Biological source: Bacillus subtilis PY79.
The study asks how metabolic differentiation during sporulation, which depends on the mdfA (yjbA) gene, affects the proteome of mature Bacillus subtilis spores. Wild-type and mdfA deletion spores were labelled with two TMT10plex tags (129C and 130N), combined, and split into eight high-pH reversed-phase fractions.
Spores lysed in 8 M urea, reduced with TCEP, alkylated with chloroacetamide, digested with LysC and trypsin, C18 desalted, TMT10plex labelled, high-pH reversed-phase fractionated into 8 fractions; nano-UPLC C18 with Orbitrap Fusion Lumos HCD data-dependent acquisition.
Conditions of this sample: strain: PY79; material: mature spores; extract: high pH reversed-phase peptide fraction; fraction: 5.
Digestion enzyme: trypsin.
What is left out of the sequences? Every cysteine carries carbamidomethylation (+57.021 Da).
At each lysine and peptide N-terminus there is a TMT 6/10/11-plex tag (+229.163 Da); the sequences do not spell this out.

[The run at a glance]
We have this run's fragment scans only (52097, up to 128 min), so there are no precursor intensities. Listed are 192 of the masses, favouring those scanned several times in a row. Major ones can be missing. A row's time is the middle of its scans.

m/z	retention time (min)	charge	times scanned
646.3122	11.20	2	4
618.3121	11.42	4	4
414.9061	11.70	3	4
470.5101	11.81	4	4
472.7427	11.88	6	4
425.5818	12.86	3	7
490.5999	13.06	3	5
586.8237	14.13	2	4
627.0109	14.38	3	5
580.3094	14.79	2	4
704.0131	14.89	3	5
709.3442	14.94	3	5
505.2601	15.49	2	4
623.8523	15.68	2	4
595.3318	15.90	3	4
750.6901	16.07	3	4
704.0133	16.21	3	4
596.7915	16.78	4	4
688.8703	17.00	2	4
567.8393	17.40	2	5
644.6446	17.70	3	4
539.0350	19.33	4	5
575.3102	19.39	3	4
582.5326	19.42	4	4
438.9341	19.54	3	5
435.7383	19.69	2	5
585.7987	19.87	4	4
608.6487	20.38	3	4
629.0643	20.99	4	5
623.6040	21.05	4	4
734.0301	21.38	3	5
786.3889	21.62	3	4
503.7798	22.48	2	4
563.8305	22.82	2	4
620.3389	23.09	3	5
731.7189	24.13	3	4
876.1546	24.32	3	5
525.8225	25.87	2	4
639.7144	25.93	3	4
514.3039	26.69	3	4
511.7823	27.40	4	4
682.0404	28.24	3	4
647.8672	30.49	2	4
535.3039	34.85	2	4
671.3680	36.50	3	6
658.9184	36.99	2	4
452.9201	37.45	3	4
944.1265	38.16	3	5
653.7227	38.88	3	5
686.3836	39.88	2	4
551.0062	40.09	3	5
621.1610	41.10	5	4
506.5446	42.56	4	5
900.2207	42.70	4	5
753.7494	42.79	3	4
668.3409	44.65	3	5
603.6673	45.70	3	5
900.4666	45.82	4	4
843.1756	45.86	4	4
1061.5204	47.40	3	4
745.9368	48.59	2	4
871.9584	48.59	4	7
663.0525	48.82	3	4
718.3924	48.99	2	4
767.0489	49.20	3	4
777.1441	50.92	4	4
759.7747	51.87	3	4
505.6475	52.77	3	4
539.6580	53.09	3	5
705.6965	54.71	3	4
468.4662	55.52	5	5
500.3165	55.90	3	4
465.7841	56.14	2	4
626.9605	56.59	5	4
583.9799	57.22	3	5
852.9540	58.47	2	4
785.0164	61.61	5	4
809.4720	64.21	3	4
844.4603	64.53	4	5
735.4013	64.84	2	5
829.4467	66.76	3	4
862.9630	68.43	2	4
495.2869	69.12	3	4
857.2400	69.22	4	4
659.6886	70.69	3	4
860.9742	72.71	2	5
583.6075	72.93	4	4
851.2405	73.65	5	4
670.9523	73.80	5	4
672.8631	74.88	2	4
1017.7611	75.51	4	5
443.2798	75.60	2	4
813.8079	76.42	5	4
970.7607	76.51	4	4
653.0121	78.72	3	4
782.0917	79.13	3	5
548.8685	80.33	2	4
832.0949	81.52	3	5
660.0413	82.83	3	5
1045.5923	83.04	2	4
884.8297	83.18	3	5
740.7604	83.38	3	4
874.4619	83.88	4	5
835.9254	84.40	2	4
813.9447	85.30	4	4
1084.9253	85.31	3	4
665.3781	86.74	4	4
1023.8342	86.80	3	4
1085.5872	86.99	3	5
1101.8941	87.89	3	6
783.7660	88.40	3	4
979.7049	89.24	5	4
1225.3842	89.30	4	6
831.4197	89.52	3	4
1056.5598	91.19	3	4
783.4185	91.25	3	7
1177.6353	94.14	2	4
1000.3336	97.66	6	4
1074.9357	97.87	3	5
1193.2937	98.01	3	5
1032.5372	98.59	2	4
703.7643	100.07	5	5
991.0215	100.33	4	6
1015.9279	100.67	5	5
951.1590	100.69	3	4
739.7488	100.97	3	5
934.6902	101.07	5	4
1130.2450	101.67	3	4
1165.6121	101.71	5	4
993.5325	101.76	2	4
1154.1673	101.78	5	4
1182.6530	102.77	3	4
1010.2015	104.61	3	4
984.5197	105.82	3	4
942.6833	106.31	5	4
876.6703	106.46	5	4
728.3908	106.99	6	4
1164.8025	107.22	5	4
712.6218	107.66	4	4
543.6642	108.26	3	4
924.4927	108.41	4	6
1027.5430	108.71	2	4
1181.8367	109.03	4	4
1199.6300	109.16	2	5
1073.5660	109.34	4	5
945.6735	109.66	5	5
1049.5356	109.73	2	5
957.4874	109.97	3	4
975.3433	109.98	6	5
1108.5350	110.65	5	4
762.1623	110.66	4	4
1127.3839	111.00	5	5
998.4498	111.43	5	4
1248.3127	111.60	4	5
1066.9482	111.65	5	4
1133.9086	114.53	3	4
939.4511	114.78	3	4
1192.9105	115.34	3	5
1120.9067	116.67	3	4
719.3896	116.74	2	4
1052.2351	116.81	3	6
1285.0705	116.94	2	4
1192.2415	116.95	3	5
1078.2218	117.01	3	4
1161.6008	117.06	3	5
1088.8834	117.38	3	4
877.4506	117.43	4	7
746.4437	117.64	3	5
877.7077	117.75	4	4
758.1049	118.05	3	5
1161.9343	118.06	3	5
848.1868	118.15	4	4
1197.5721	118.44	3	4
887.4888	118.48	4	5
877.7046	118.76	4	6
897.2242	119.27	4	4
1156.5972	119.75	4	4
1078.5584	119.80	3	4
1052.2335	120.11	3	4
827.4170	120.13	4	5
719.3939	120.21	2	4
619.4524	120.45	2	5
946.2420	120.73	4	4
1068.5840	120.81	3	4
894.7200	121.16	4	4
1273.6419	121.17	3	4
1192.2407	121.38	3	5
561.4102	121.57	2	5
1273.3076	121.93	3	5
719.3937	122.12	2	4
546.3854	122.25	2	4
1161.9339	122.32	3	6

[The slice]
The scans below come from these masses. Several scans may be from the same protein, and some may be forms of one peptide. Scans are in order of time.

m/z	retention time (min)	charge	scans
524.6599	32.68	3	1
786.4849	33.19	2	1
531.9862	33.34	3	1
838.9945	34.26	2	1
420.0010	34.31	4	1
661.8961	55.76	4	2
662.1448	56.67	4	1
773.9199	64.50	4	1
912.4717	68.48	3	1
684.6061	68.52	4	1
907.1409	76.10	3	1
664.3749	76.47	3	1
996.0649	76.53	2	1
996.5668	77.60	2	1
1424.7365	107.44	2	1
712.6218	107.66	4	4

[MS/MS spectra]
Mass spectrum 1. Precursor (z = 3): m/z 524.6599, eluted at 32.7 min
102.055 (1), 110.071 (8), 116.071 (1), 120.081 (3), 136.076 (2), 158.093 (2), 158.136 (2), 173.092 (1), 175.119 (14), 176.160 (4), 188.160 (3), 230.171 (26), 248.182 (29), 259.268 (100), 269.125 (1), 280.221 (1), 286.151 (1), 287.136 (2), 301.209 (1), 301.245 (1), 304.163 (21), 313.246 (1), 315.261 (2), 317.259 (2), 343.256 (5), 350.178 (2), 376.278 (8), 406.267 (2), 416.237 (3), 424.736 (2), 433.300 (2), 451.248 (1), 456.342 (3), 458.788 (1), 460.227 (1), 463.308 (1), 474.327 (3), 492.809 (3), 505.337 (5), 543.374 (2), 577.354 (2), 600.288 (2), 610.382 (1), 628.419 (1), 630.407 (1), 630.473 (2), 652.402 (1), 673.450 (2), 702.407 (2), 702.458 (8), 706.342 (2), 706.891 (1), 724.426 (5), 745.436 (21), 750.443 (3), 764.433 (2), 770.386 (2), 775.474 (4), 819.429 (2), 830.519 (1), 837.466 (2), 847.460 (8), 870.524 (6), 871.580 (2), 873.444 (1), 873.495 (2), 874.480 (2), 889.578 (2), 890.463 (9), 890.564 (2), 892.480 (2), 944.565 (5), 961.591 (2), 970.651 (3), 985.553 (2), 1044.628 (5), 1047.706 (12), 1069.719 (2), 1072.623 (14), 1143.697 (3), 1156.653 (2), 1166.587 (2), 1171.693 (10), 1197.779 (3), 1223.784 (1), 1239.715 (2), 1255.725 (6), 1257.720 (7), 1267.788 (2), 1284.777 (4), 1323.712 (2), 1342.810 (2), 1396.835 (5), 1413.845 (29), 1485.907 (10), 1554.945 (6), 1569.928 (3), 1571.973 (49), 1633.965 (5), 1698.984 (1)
Top candidate: KDQNQVILR (90%)
Assigned peaks: 158.093 y1-NH3; 175.119 y1; 230.171 tag ion; 628.419 y5; 702.458 b2; 830.519 b3; 870.524 y7; 944.565 b4; 985.553 y8; 1044.628 a5; 1072.623 b5; 1143.697 a6; 1171.693 b6; 1284.777 b7; 1571.973 precursor

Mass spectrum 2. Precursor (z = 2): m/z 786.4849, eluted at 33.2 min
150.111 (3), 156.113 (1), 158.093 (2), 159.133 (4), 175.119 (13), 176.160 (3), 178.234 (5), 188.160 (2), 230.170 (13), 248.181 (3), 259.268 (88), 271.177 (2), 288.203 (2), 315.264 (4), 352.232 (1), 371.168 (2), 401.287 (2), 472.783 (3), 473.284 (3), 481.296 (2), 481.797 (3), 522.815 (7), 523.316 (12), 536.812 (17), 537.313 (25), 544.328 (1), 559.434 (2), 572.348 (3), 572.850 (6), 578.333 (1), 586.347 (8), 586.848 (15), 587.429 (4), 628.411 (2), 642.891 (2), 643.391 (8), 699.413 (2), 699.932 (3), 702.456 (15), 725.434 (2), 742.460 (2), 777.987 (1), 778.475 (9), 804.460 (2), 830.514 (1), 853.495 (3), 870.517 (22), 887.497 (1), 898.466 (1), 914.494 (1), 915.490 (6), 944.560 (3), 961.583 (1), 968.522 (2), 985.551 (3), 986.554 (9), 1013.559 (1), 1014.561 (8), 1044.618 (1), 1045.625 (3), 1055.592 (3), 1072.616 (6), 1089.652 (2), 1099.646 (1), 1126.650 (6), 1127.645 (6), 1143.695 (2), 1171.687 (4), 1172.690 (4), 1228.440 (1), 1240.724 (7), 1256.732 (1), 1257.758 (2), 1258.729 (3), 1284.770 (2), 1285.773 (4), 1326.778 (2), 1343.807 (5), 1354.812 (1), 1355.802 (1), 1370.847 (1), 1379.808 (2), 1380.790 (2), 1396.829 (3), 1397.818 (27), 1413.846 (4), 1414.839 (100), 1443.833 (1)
Same neutral mass as scan 1, at another charge. Recurring here: scan 1's b4, b5, b6, b7, y1, y5, y7 and y8.
Top candidate: KDQNQVILR (99%)
Assigned peaks: 158.093 y1-NH3; 175.119 y1; 230.170 tag ion; 271.177 y2-NH3; 288.203 y2; 371.168 internal-QNQ; 401.287 y3; 472.783 b4 2+; 536.812 b5 2+; 559.434 a1; 586.347 b6 2+; 587.429 b1; 628.411 y5; 642.891 b7 2+; 702.456 b2; 725.434 y6-NH3; 742.460 y6; 830.514 b3; 853.495 y7-NH3; 870.517 y7; 944.560 b4; 968.522 y8-NH3; 985.551 y8; 1044.618 a5; 1055.592 b5-NH3; 1072.616 b5; 1143.695 a6; 1171.687 b6; 1172.690 b6 iso1; 1284.770 b7; 1285.773 b7 iso1

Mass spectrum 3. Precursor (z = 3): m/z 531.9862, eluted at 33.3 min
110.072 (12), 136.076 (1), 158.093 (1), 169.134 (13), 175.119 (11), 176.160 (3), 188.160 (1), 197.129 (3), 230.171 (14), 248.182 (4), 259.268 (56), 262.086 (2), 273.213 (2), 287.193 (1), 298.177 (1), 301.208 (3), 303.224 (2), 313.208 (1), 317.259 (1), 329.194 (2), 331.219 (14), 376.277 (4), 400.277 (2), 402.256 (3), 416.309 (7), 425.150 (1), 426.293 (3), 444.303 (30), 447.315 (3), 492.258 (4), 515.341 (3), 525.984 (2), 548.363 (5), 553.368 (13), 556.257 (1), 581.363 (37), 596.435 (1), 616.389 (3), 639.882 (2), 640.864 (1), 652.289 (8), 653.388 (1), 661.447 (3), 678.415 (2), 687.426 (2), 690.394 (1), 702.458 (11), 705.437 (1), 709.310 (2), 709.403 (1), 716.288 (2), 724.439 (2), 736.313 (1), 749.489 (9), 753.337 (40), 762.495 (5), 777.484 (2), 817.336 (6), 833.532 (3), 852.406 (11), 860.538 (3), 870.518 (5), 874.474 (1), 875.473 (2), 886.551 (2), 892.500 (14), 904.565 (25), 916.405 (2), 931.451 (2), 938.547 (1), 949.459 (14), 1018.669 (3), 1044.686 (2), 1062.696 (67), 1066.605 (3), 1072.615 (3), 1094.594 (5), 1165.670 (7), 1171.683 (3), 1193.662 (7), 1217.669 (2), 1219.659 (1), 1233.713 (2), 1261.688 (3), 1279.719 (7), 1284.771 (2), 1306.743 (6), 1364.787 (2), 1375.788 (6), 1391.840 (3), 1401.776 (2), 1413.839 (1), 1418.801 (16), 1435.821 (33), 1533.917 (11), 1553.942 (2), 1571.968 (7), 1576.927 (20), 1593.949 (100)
Top candidate: no peptide assigned

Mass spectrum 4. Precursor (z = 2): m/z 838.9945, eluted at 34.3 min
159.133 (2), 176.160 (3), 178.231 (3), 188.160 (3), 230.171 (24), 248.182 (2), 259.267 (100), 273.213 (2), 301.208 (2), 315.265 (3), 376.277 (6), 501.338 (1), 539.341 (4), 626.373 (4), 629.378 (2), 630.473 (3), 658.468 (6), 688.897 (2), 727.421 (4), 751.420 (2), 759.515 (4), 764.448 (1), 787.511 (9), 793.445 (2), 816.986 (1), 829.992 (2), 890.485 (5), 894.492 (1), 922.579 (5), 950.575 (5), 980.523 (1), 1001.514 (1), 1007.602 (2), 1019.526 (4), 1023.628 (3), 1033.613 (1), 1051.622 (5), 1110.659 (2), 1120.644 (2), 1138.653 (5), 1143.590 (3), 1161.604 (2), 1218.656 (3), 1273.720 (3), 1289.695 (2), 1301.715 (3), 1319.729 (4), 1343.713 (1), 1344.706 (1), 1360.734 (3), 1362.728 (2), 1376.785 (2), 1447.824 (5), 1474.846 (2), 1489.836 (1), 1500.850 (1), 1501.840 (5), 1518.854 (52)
Top candidate: AKEYTSYK (99%)
Assigned peaks: 230.171 tag ion; 273.213 a1; 301.208 b1; 376.277 y1; 539.341 y2; 626.373 y3; 630.473 a2; 658.468 b2; 688.897 y7 2+; 727.421 y4; 751.420 internal-KEYT; 759.515 a3; 787.511 b3; 829.992 precursor-H2O 2+; 890.485 y5; 922.579 a4; 950.575 b4; 1001.514 y6-H2O; 1019.526 y6; 1023.628 a5; 1033.613 b5-H2O; 1051.622 b5; 1110.659 a6; 1120.644 b6-H2O; 1138.653 b6; 1273.720 a7; 1301.715 b7; 1376.785 y7

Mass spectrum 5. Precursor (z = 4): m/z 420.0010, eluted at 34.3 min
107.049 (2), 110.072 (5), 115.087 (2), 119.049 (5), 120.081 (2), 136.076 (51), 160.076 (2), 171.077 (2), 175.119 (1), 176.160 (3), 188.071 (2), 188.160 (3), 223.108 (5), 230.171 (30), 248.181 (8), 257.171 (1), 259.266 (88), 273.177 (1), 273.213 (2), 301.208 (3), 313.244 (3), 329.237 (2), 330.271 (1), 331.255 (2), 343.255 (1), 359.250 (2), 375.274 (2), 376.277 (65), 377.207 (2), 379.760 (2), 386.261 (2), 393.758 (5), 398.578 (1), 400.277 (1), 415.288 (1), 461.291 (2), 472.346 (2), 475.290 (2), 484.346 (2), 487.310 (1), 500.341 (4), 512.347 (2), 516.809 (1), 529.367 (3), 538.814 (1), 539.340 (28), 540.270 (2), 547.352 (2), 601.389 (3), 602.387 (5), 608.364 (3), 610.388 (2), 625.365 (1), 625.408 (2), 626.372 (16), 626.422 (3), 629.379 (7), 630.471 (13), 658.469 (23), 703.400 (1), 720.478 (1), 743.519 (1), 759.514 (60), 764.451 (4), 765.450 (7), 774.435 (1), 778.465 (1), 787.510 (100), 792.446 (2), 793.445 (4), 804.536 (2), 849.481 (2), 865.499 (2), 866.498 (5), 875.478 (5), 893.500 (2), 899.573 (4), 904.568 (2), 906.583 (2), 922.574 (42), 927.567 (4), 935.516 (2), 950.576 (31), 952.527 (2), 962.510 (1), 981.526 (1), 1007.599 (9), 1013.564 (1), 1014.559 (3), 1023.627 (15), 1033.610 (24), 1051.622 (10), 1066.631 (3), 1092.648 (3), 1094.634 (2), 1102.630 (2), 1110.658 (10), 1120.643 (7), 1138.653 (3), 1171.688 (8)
The same neutral mass as scan 4, at another charge and at about the same time. Shared peaks include scan 4's b2, b3, b4, b5, b6, y1, y2 and y3.
Top candidate: AKEYTSYK (99%)
Assigned peaks: 136.076 Y immonium; 230.171 tag ion; 273.213 a1; 301.208 b1; 359.250 y1-NH3; 376.277 y1; 487.310 internal-KE; 539.340 y2; 608.364 y3-H2O; 626.372 y3; 630.471 a2; 658.469 b2; 759.514 a3; 787.510 b3; 922.574 a4; 950.576 b4; 1023.627 a5; 1033.610 b5-H2O; 1051.622 b5; 1110.658 a6; 1120.643 b6-H2O; 1138.653 b6

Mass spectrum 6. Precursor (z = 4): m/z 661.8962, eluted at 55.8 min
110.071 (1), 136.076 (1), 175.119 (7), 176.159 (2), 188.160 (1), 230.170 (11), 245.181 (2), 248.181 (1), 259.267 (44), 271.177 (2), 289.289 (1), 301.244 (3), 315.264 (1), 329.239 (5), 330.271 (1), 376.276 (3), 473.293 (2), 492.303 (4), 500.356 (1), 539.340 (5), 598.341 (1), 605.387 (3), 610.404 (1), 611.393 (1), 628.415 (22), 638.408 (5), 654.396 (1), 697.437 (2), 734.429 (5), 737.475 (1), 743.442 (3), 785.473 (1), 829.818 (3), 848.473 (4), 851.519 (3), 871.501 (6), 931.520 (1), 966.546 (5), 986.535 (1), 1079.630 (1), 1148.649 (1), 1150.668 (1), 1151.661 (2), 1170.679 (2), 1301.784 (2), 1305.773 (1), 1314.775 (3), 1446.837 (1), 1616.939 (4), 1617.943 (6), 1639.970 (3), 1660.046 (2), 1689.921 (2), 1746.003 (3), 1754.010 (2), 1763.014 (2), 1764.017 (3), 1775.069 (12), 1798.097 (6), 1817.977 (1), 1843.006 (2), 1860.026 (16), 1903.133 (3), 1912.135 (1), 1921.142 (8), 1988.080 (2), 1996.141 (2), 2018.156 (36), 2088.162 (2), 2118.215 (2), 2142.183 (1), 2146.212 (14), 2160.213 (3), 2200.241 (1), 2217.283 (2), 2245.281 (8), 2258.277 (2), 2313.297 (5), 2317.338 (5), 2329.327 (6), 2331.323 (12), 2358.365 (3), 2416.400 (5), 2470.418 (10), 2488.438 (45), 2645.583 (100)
Compared with scan 1, this peptide measures about 1072.60 Da heavier. Shared peaks include that scan's y1 and y5. Moved by the same mass: scan 1's b2 to 1775.069 (b9 here), b3 to 1903.133 (b10 here).
Top candidate: VYLENPKKDQNQVILR (99%)
Assigned peaks: 136.076 Y immonium; 175.119 y1; 230.170 tag ion; 271.177 y2-NH3; 301.244 a1; 329.239 b1; 492.303 b2; 500.356 y4; 605.387 b3; 611.393 y5-NH3; 628.415 y5; 734.429 b4; 848.473 b5; 1170.679 b14-NH3 2+; 1660.046 b8; 1775.069 b9; 1903.133 b10

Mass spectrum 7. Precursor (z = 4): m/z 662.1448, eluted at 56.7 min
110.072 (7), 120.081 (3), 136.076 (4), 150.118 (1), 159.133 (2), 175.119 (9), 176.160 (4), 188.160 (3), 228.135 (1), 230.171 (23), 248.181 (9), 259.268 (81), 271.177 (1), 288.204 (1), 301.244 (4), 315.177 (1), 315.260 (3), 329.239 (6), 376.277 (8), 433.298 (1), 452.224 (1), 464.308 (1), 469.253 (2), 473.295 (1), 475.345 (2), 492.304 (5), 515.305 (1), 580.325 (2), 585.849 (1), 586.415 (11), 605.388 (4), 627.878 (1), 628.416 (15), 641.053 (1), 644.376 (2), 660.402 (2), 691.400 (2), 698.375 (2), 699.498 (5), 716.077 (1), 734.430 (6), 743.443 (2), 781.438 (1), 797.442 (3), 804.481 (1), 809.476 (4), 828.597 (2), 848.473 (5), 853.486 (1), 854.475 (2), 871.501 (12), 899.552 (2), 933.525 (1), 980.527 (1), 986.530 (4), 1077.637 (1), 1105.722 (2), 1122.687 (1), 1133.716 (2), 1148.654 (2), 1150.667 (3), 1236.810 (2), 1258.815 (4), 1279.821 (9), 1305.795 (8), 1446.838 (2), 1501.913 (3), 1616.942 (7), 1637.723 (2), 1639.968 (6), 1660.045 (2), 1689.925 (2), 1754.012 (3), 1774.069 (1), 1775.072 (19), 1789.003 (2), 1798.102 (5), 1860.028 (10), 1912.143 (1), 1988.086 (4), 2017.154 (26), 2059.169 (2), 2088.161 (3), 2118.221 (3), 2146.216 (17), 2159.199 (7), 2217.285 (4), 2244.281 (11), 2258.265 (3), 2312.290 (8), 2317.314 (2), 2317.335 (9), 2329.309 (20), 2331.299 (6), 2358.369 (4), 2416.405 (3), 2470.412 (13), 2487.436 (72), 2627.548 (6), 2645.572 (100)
Against scan 6, the neutral mass is about 0.99 Da heavier. The peaks in common include scan 6's b2, b3, b4, b5, b8, b9, y1 and y5.
Top candidate: VYLENPKKDQN[+0.9840]QVILR (98%)
Assigned peaks: 136.076 Y immonium; 175.119 y1; 230.171 tag ion; 271.177 y2-NH3; 288.204 y2; 301.244 a1; 329.239 b1; 464.308 a2; 492.304 b2; 605.388 b3; 628.416 y5; 716.077 b12 3+; 734.430 b4; 743.443 y6; 848.473 b5; 854.475 y7-NH3; 871.501 y7; 899.552 y11 2+; 986.530 y8; 1077.637 y14 2+; 1150.667 y15-NH3 2+; 1660.045 b8; 1775.072 b9; 1798.102 y11; 1912.143 y12; 2118.221 a12; 2146.216 b12; 2317.335 y15; 2358.369 b14; 2645.572 precursor

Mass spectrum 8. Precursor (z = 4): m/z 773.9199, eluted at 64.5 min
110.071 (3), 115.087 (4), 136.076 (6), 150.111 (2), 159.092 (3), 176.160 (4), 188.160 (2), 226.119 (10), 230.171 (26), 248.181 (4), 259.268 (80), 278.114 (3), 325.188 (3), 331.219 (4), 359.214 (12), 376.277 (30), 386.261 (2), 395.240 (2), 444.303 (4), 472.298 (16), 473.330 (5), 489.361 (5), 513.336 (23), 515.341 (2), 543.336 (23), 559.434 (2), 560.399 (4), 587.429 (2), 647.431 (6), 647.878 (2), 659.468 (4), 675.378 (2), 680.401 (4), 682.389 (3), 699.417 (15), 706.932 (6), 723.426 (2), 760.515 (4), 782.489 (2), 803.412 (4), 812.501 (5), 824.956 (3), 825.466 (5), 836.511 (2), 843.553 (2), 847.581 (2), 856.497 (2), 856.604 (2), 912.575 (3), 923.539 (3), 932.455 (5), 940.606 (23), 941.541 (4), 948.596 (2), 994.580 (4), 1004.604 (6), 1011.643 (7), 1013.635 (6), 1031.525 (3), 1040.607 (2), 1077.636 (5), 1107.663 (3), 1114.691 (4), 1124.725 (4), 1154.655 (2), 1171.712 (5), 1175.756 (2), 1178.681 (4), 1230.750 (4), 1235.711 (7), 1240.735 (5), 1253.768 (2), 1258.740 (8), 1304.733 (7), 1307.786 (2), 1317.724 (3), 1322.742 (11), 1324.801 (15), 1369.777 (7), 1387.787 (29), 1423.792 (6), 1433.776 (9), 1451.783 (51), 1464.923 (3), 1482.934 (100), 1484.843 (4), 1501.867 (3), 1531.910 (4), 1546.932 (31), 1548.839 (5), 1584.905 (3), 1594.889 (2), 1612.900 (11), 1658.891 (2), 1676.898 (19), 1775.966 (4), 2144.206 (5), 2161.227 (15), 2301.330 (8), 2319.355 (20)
Top candidate: KM[+15.9949]TIETGSEPQVYNVEIWHK (99%)
Assigned peaks: 110.071 H immonium; 136.076 Y immonium; 159.092 W immonium; 230.171 tag ion; 325.188 internal-PQV; 376.277 y1; 513.336 y2; 559.434 a1; 587.429 b1; 682.389 y3-NH3; 699.417 y3; 812.501 y4; 923.539 y5-H2O; 941.541 y5; 948.596 b4; 1040.607 y6; 1077.636 b5; 1114.691 b6-CH4SO; 1154.655 y7; 1171.712 b7-CH4SO; 1178.681 b6; 1235.711 b7; 1258.740 b8-CH4SO; 1304.733 b8-H2O; 1317.724 y8; 1322.742 b8; 1387.787 b9-CH4SO; 1423.792 a9; 1433.776 b9-H2O; 1451.783 b9; 1484.843 b10-CH4SO; 1548.839 b10; 1612.900 b11-CH4SO; 1658.891 b11-H2O; 1676.898 b11; 1775.966 b12

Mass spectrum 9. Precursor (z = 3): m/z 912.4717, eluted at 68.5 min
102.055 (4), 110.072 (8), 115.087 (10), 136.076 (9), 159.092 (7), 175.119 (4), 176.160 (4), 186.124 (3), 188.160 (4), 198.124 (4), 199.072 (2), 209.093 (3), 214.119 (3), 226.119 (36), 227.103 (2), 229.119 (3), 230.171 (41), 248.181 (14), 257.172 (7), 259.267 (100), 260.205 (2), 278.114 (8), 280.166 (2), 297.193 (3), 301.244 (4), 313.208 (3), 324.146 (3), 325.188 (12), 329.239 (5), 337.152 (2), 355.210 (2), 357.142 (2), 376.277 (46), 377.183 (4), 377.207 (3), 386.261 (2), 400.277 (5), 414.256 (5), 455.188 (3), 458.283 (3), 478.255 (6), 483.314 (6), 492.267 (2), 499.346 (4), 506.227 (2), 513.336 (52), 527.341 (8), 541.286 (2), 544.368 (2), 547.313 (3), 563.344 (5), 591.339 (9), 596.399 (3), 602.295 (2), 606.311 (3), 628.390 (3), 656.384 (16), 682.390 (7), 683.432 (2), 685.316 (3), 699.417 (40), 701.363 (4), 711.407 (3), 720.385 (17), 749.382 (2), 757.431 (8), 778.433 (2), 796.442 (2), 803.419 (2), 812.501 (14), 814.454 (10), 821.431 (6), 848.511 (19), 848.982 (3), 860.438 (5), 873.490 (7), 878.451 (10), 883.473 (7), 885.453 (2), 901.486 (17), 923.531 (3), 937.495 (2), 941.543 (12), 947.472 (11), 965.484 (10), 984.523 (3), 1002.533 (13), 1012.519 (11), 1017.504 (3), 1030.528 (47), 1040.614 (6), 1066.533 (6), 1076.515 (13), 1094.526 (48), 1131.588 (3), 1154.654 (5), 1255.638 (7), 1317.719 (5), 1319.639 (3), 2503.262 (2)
Relative to scan 8, the neutral mass is about 357.26 Da lighter. Shared peaks include that scan's y1, y2, y3, y4, y5, y6, y7 and y8. Shifted by that mass: that scan's b4 to 591.339 (b3 here), b5 to 720.385 (b4 here), b6 to 821.431 (b5 here), b7 to 878.451 (b6 here), b8 to 965.484 (b7 here).
Top candidate: M[+15.9949]TIETGSEPQVYNVEIWHK (99%)
Assigned peaks: 102.055 E immonium; 110.072 H immonium; 136.076 Y immonium; 159.092 W immonium; 186.124 internal-NV-CO; 198.124 internal-PQ-CO; 209.093 internal-EP-H2O; 214.119 internal-NV; 226.119 internal-PQ; 227.103 internal-EP; 229.119 internal-VE; 230.171 tag ion; 257.172 y2 2+; 278.114 internal-YN; 324.146 internal-WH; 325.188 internal-PQV; 376.277 y1; 377.183 internal-VYN; 377.207 b1; 414.256 b2-CH4SO; 478.255 b2; 506.227 internal-YNVE; 513.336 y2; 527.341 b3-CH4SO; 563.344 a3; 591.339 b3; 602.295 internal-PQVYN; 656.384 b4-CH4SO; 682.390 y3-NH3; 699.417 y3; 701.363 internal-PQVYNV; 720.385 b4; 757.431 b5-CH4SO; 803.419 b5-H2O; 812.501 y4; 814.454 b6-CH4SO; 821.431 b5; 860.438 b6-H2O; 878.451 b6; 901.486 b7-CH4SO; 923.531 y5-H2O; 937.495 a7; 941.543 y5; 947.472 b7-H2O; 965.484 b7; 1030.528 b8-CH4SO; 1040.614 y6; 1066.533 a8; 1076.515 b8-H2O; 1094.526 b8; 1154.654 y7; 1255.638 b10-CH4SO; 1317.719 y8; 1319.639 b10

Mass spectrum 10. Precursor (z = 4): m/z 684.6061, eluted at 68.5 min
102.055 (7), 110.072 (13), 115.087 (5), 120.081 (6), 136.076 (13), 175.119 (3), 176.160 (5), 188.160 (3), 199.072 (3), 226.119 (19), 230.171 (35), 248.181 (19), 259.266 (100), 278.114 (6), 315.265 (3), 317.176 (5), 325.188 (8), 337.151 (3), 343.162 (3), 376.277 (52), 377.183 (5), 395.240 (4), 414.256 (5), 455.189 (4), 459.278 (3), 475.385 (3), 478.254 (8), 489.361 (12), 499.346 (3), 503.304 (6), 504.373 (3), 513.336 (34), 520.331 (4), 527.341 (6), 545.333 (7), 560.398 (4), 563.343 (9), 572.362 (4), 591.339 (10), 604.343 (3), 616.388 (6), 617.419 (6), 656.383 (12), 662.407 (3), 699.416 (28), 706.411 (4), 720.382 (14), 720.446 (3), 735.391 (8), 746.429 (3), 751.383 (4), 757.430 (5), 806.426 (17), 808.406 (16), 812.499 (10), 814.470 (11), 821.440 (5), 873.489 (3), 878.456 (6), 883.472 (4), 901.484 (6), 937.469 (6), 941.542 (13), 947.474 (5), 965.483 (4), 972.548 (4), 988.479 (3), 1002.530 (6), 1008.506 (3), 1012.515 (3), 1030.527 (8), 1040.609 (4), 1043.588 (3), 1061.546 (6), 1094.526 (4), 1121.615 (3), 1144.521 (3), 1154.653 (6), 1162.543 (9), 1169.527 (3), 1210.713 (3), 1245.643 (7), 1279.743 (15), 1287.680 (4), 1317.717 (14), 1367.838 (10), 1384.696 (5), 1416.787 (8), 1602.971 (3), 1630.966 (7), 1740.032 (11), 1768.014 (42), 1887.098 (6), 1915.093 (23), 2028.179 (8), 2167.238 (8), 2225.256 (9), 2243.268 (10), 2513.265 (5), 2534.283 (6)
The same neutral mass as scan 9, at another charge and at about the same time. Recurring here: scan 9's y1, y2, y3, y4, y5, y6, y7 and y8.
Top candidate: M[+15.9949]TIETGSEPQVYNVEIWHK (99%)
Assigned peaks: 102.055 E immonium; 110.072 H immonium; 136.076 Y immonium; 230.171 tag ion; 325.188 internal-PQV; 343.162 internal-NVE; 376.277 y1; 377.183 internal-VYN; 414.256 b2-CH4SO; 478.254 b2; 513.336 y2; 527.341 b3-CH4SO; 563.343 a3; 591.339 b3; 656.383 b4-CH4SO; 699.416 y3; 720.382 b4; 757.430 b5-CH4SO; 812.499 y4; 878.456 b6; 901.484 b7-CH4SO; 941.542 y5; 947.474 b7-H2O; 965.483 b7; 1030.527 b8-CH4SO; 1040.609 y6; 1094.526 b8; 1154.653 y7; 1317.717 y8; 1416.787 y9

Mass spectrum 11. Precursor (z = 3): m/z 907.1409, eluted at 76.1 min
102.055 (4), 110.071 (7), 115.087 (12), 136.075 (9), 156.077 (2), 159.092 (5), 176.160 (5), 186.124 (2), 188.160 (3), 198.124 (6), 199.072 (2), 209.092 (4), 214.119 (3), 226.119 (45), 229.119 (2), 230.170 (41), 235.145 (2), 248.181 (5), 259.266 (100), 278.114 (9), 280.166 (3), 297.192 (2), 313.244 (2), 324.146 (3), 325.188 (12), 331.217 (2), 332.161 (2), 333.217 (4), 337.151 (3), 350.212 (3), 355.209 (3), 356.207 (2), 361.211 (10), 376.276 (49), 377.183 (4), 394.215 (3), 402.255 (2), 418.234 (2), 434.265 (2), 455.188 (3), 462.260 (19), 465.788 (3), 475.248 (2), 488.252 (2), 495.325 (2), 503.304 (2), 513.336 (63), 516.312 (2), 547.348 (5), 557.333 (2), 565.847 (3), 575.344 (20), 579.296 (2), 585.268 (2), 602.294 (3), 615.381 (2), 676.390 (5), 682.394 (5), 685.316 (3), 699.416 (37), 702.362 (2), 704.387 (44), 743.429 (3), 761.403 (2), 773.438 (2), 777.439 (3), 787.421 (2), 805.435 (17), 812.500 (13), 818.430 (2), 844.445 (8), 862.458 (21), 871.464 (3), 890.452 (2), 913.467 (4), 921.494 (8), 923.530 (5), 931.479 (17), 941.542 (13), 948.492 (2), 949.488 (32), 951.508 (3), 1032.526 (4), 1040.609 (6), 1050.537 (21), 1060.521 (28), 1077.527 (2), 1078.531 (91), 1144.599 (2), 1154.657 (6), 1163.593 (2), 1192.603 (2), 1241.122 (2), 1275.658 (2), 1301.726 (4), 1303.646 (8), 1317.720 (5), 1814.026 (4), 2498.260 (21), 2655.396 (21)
Compared with scan 9, the neutral mass is about 15.99 Da lighter. Recurring here: scan 9's y1, y2, y3, y4, y5, y6, y7 and y8. Moved by the same mass: scan 9's b1 to 361.211, b2 to 462.260, b3 to 575.344, b4 to 704.387, b5 to 805.435.
Top candidate: MTIETGSEPQVYNVEIWHK (99%)
Assigned peaks: 102.055 E immonium; 110.071 H immonium; 136.075 Y immonium; 159.092 W immonium; 186.124 internal-NV-CO; 198.124 internal-PQ-CO; 214.119 internal-NV; 226.119 internal-PQ; 229.119 internal-VE; 230.170 tag ion; 278.114 internal-YN; 324.146 internal-WH; 325.188 internal-PQV; 333.217 a1; 350.212 y3 2+; 361.211 b1; 376.276 y1; 377.183 internal-VYN; 434.265 a2; 462.260 b2; 488.252 internal-PQVY; 495.325 y2-H2O; 513.336 y2; 547.348 a3; 557.333 b3-H2O; 575.344 b3; 602.294 internal-PQVYN; 676.390 a4; 682.394 y3-NH3; 699.416 y3; 704.387 b4; 777.439 a5; 787.421 b5-H2O; 805.435 b5; 812.500 y4; 844.445 b6-H2O; 862.458 b6; 921.494 a7; 923.530 y5-H2O; 931.479 b7-H2O; 941.542 y5; 949.488 b7; 1040.609 y6; 1050.537 a8; 1060.521 b8-H2O; 1078.531 b8; 1154.657 y7; 1303.646 b10; 1317.720 y8

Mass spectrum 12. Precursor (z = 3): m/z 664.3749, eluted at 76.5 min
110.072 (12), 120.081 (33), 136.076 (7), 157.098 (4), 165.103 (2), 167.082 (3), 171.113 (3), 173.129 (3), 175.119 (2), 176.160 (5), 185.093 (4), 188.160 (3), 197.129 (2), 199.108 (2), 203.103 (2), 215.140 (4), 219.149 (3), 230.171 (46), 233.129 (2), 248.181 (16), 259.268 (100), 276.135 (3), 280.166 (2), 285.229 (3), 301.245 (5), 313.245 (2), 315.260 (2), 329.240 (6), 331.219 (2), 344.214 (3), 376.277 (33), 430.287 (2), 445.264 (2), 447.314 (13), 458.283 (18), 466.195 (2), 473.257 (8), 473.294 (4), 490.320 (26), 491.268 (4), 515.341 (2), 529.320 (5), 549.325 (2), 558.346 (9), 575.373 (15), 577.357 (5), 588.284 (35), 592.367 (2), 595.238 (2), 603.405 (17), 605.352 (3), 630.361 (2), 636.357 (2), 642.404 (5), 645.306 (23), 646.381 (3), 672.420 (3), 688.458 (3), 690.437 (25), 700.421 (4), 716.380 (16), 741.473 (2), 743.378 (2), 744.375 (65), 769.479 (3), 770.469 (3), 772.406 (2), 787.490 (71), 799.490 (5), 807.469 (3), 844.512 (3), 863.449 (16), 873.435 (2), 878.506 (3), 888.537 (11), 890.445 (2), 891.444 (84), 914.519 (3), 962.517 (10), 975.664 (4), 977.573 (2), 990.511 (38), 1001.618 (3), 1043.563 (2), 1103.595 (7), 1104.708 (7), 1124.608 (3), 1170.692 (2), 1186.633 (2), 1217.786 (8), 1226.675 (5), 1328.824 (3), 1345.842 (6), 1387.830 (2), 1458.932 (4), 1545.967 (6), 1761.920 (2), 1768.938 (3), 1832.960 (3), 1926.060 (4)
Top candidate: NEN[+0.9840]GVFVLTPSLNK (99%)
Assigned peaks: 120.081 F immonium; 157.098 internal-GV; 167.082 internal-PS-H2O; 171.113 internal-TP-CO; 185.093 internal-PS; 197.129 internal-LT-H2O; 199.108 internal-TP; 215.140 internal-LT; 230.171 tag ion; 344.214 b1; 376.277 y1; 445.264 a2; 473.257 b2; 473.294 y2-NH3; 490.320 y2; 588.284 b3; 603.405 y3; 645.306 b4; 672.420 y4-H2O; 690.437 y4; 716.380 a5; 744.375 b5; 769.479 y5-H2O; 770.469 y5-NH3; 787.490 y5; 863.449 a6; 873.435 b6-H2O; 888.537 y6; 891.444 b6; 962.517 a7; 990.511 b7; 1001.618 y7; 1103.595 b8; 1186.633 b9-H2O; 1328.824 y10-H2O

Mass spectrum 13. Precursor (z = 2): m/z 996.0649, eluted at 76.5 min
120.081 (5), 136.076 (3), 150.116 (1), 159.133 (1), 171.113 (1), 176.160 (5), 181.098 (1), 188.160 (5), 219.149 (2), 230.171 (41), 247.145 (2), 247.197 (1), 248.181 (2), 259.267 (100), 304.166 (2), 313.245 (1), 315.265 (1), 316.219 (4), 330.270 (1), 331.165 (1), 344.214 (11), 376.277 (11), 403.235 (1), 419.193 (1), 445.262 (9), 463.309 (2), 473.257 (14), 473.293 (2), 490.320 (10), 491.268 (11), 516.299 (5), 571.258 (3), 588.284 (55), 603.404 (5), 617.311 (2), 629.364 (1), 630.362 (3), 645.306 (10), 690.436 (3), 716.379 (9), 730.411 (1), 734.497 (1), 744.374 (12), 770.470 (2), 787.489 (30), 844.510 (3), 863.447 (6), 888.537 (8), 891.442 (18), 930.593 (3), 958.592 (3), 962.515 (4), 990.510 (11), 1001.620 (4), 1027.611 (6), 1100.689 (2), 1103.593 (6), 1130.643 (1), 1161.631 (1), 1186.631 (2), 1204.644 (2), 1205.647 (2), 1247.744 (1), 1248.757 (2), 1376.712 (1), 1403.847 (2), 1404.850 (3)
Same neutral mass as scan 12, in a different charge state and at about the same time. Shared peaks include scan 12's b8, y1, y2, y3, y4, y5, y6 and y7.
Top candidate: NEN[+0.9840]GVFVLTPSLNK (99%)
Assigned peaks: 120.081 F immonium; 219.149 internal-VF-CO; 230.171 tag ion; 247.145 internal-VF; 304.166 internal-GVF; 316.219 a1; 344.214 b1; 376.277 y1; 403.235 internal-GVFV; 419.193 internal-N[+0.9840]GVF; 445.262 a2; 473.257 b2; 473.293 y2-NH3; 490.320 y2; 571.258 b3-NH3; 588.284 b3; 603.404 y3; 617.311 a4; 645.306 b4; 690.436 y4; 716.379 a5; 744.374 b5; 770.470 y5-NH3; 787.489 y5; 863.447 a6; 888.537 y6; 891.442 b6; 962.515 a7; 990.510 b7; 1001.620 y7; 1100.689 y8; 1103.593 b8; 1186.631 b9-H2O; 1204.644 b9; 1205.647 b9 iso1; 1403.847 y11; 1404.850 y11 iso1

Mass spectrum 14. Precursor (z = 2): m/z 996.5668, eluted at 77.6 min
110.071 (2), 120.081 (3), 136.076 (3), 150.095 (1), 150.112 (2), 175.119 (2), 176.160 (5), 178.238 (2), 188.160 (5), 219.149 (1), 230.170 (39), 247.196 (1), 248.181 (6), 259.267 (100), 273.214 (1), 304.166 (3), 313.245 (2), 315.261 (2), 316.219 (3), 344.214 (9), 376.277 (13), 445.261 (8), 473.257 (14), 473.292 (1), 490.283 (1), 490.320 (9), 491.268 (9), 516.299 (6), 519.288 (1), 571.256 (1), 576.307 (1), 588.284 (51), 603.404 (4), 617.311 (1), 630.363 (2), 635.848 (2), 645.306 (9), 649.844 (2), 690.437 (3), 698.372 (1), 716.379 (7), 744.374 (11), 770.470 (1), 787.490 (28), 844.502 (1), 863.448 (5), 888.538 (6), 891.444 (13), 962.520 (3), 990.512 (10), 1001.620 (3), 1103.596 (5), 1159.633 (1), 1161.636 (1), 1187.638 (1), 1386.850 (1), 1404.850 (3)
Top candidate: NEN[+0.9840]GVFVLTPSLNK selected as M+1 (90%)
Assigned peaks: 120.081 F immonium; 230.170 tag ion; 304.166 internal-GVF; 316.219 a1; 344.214 b1; 376.277 y1; 445.261 a2; 473.257 b2; 473.292 y2-NH3; 490.320 y2; 571.256 b3-NH3; 588.284 b3; 603.404 y3; 617.311 a4; 645.306 b4; 690.437 y4; 716.379 a5; 744.374 b5; 770.470 y5-NH3; 787.490 y5; 863.448 a6; 888.538 y6; 891.444 b6; 962.520 a7; 990.512 b7; 1001.620 y7; 1103.596 b8

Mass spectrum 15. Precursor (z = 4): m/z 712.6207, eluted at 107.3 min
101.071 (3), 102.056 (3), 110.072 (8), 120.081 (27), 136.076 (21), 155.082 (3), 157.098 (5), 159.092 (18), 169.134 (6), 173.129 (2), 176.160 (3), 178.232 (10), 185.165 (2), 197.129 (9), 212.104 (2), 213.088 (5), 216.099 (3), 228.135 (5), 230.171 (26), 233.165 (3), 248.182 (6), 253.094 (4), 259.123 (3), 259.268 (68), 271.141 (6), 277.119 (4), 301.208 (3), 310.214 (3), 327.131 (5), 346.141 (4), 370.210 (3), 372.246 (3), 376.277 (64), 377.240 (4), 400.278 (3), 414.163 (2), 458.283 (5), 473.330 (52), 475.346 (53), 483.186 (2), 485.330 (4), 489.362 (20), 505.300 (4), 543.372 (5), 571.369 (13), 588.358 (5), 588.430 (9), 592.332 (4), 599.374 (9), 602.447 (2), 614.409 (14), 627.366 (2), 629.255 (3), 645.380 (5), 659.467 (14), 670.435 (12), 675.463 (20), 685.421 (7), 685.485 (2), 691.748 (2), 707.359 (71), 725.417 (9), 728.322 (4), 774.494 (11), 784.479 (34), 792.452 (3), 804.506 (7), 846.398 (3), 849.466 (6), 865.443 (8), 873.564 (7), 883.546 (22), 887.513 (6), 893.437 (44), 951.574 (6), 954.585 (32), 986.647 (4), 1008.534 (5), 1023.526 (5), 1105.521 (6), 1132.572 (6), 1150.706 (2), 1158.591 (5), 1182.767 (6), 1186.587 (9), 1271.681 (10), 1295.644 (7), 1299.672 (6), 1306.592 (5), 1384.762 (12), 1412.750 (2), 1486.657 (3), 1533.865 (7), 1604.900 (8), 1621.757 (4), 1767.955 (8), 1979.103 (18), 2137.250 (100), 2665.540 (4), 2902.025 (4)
Top candidate: FQSDWPN[+0.9840]NSSQVYLFESLVK (90%) / FQSDWPNN[+0.9840]SSQVYLFESLVK (5%)
Assigned peaks under the best match: 101.071 Q immonium; 102.056 E immonium; 120.081 F immonium; 136.076 Y immonium; 159.092 W immonium; 230.171 tag ion; 327.131 internal-PN[+0.9840]N; 376.277 y1; 377.240 b1; 414.163 internal-PN[+0.9840]NS; 475.346 y2; 505.300 b2; 588.430 y3; 592.332 b3; 629.255 internal-PN[+0.9840]NSSQ; 675.463 y4; 707.359 b4; 804.506 y5; 865.443 a5; 893.437 b5; 951.574 y6; 1105.521 b7; 1306.592 b9

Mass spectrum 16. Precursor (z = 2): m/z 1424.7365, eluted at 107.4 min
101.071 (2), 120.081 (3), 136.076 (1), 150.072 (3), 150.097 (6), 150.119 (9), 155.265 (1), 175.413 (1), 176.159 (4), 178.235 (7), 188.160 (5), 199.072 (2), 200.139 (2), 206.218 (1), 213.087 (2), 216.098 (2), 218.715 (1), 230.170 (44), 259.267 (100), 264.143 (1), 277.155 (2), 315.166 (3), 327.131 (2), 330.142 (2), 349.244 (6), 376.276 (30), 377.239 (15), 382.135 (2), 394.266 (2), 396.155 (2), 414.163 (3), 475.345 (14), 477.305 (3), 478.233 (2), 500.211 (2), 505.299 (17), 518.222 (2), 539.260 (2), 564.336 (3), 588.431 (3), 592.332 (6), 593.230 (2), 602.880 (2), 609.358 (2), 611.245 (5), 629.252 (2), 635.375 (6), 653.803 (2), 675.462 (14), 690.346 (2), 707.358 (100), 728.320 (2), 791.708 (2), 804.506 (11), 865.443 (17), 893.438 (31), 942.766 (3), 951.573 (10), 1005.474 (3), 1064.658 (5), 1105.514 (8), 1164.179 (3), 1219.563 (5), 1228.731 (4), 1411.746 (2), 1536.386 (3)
Top candidate: FQSDWPN[+0.9840]NSSQVYLFESLVK selected as M+1 (90%)
Assigned peaks: 101.071 Q immonium; 120.081 F immonium; 136.076 Y immonium; 213.087 internal-PN[+0.9840]; 216.098 internal-QS; 230.170 tag ion; 277.155 internal-YL; 315.166 internal-SQV; 327.131 internal-PN[+0.9840]N; 349.244 a1; 376.276 y1; 377.239 b1; 414.163 internal-PN[+0.9840]NS; 475.345 y2; 477.305 a2; 478.233 internal-SQVY; 505.299 b2; 564.336 a3; 588.431 y3; 592.332 b3; 629.252 internal-PN[+0.9840]NSSQ; 675.462 y4; 707.358 b4; 804.506 y5; 865.443 a5; 893.438 b5; 951.573 y6; 1064.658 y7; 1105.514 b7; 1219.563 b8

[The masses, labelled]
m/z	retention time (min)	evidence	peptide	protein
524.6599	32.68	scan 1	KDQNQVILR	ydcC
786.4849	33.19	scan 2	KDQNQVILR	ydcC
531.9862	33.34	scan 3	unassigned	-
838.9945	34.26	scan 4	AKEYTSYK	ydcC
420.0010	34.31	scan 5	AKEYTSYK	ydcC
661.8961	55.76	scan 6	VYLENPKKDQNQVILR	ydcC
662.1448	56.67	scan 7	VYLENPKKDQN[+0.9840]QVILR	ydcC
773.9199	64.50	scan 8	KM[+15.9949]TIETGSEPQVYNVEIWHK	ydcC
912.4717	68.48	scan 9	M[+15.9949]TIETGSEPQVYNVEIWHK	ydcC
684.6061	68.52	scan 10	M[+15.9949]TIETGSEPQVYNVEIWHK	ydcC
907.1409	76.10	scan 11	MTIETGSEPQVYNVEIWHK	ydcC
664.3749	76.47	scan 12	NEN[+0.9840]GVFVLTPSLNK	ydcC
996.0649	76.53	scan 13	NEN[+0.9840]GVFVLTPSLNK	ydcC
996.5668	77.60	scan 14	NEN[+0.9840]GVFVLTPSLNK selected as M+1	ydcC
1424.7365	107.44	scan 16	FQSDWPN[+0.9840]NSSQVYLFESLVK selected as M+1	ydcC
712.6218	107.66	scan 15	FQSDWPN[+0.9840]NSSQVYLFESLVK (site uncertain)	ydcC

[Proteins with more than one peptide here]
- Scans 1, 2, 4, 5, 6, 7, 8, 9, 10, 11, 12, 13, 14, 15 and 16: 7 peptides of Sporulation protein YdcC (ydcC, P96619). These scans cover residues 40-47, 51-70, 77-106 and 110-129 of its 338 residues.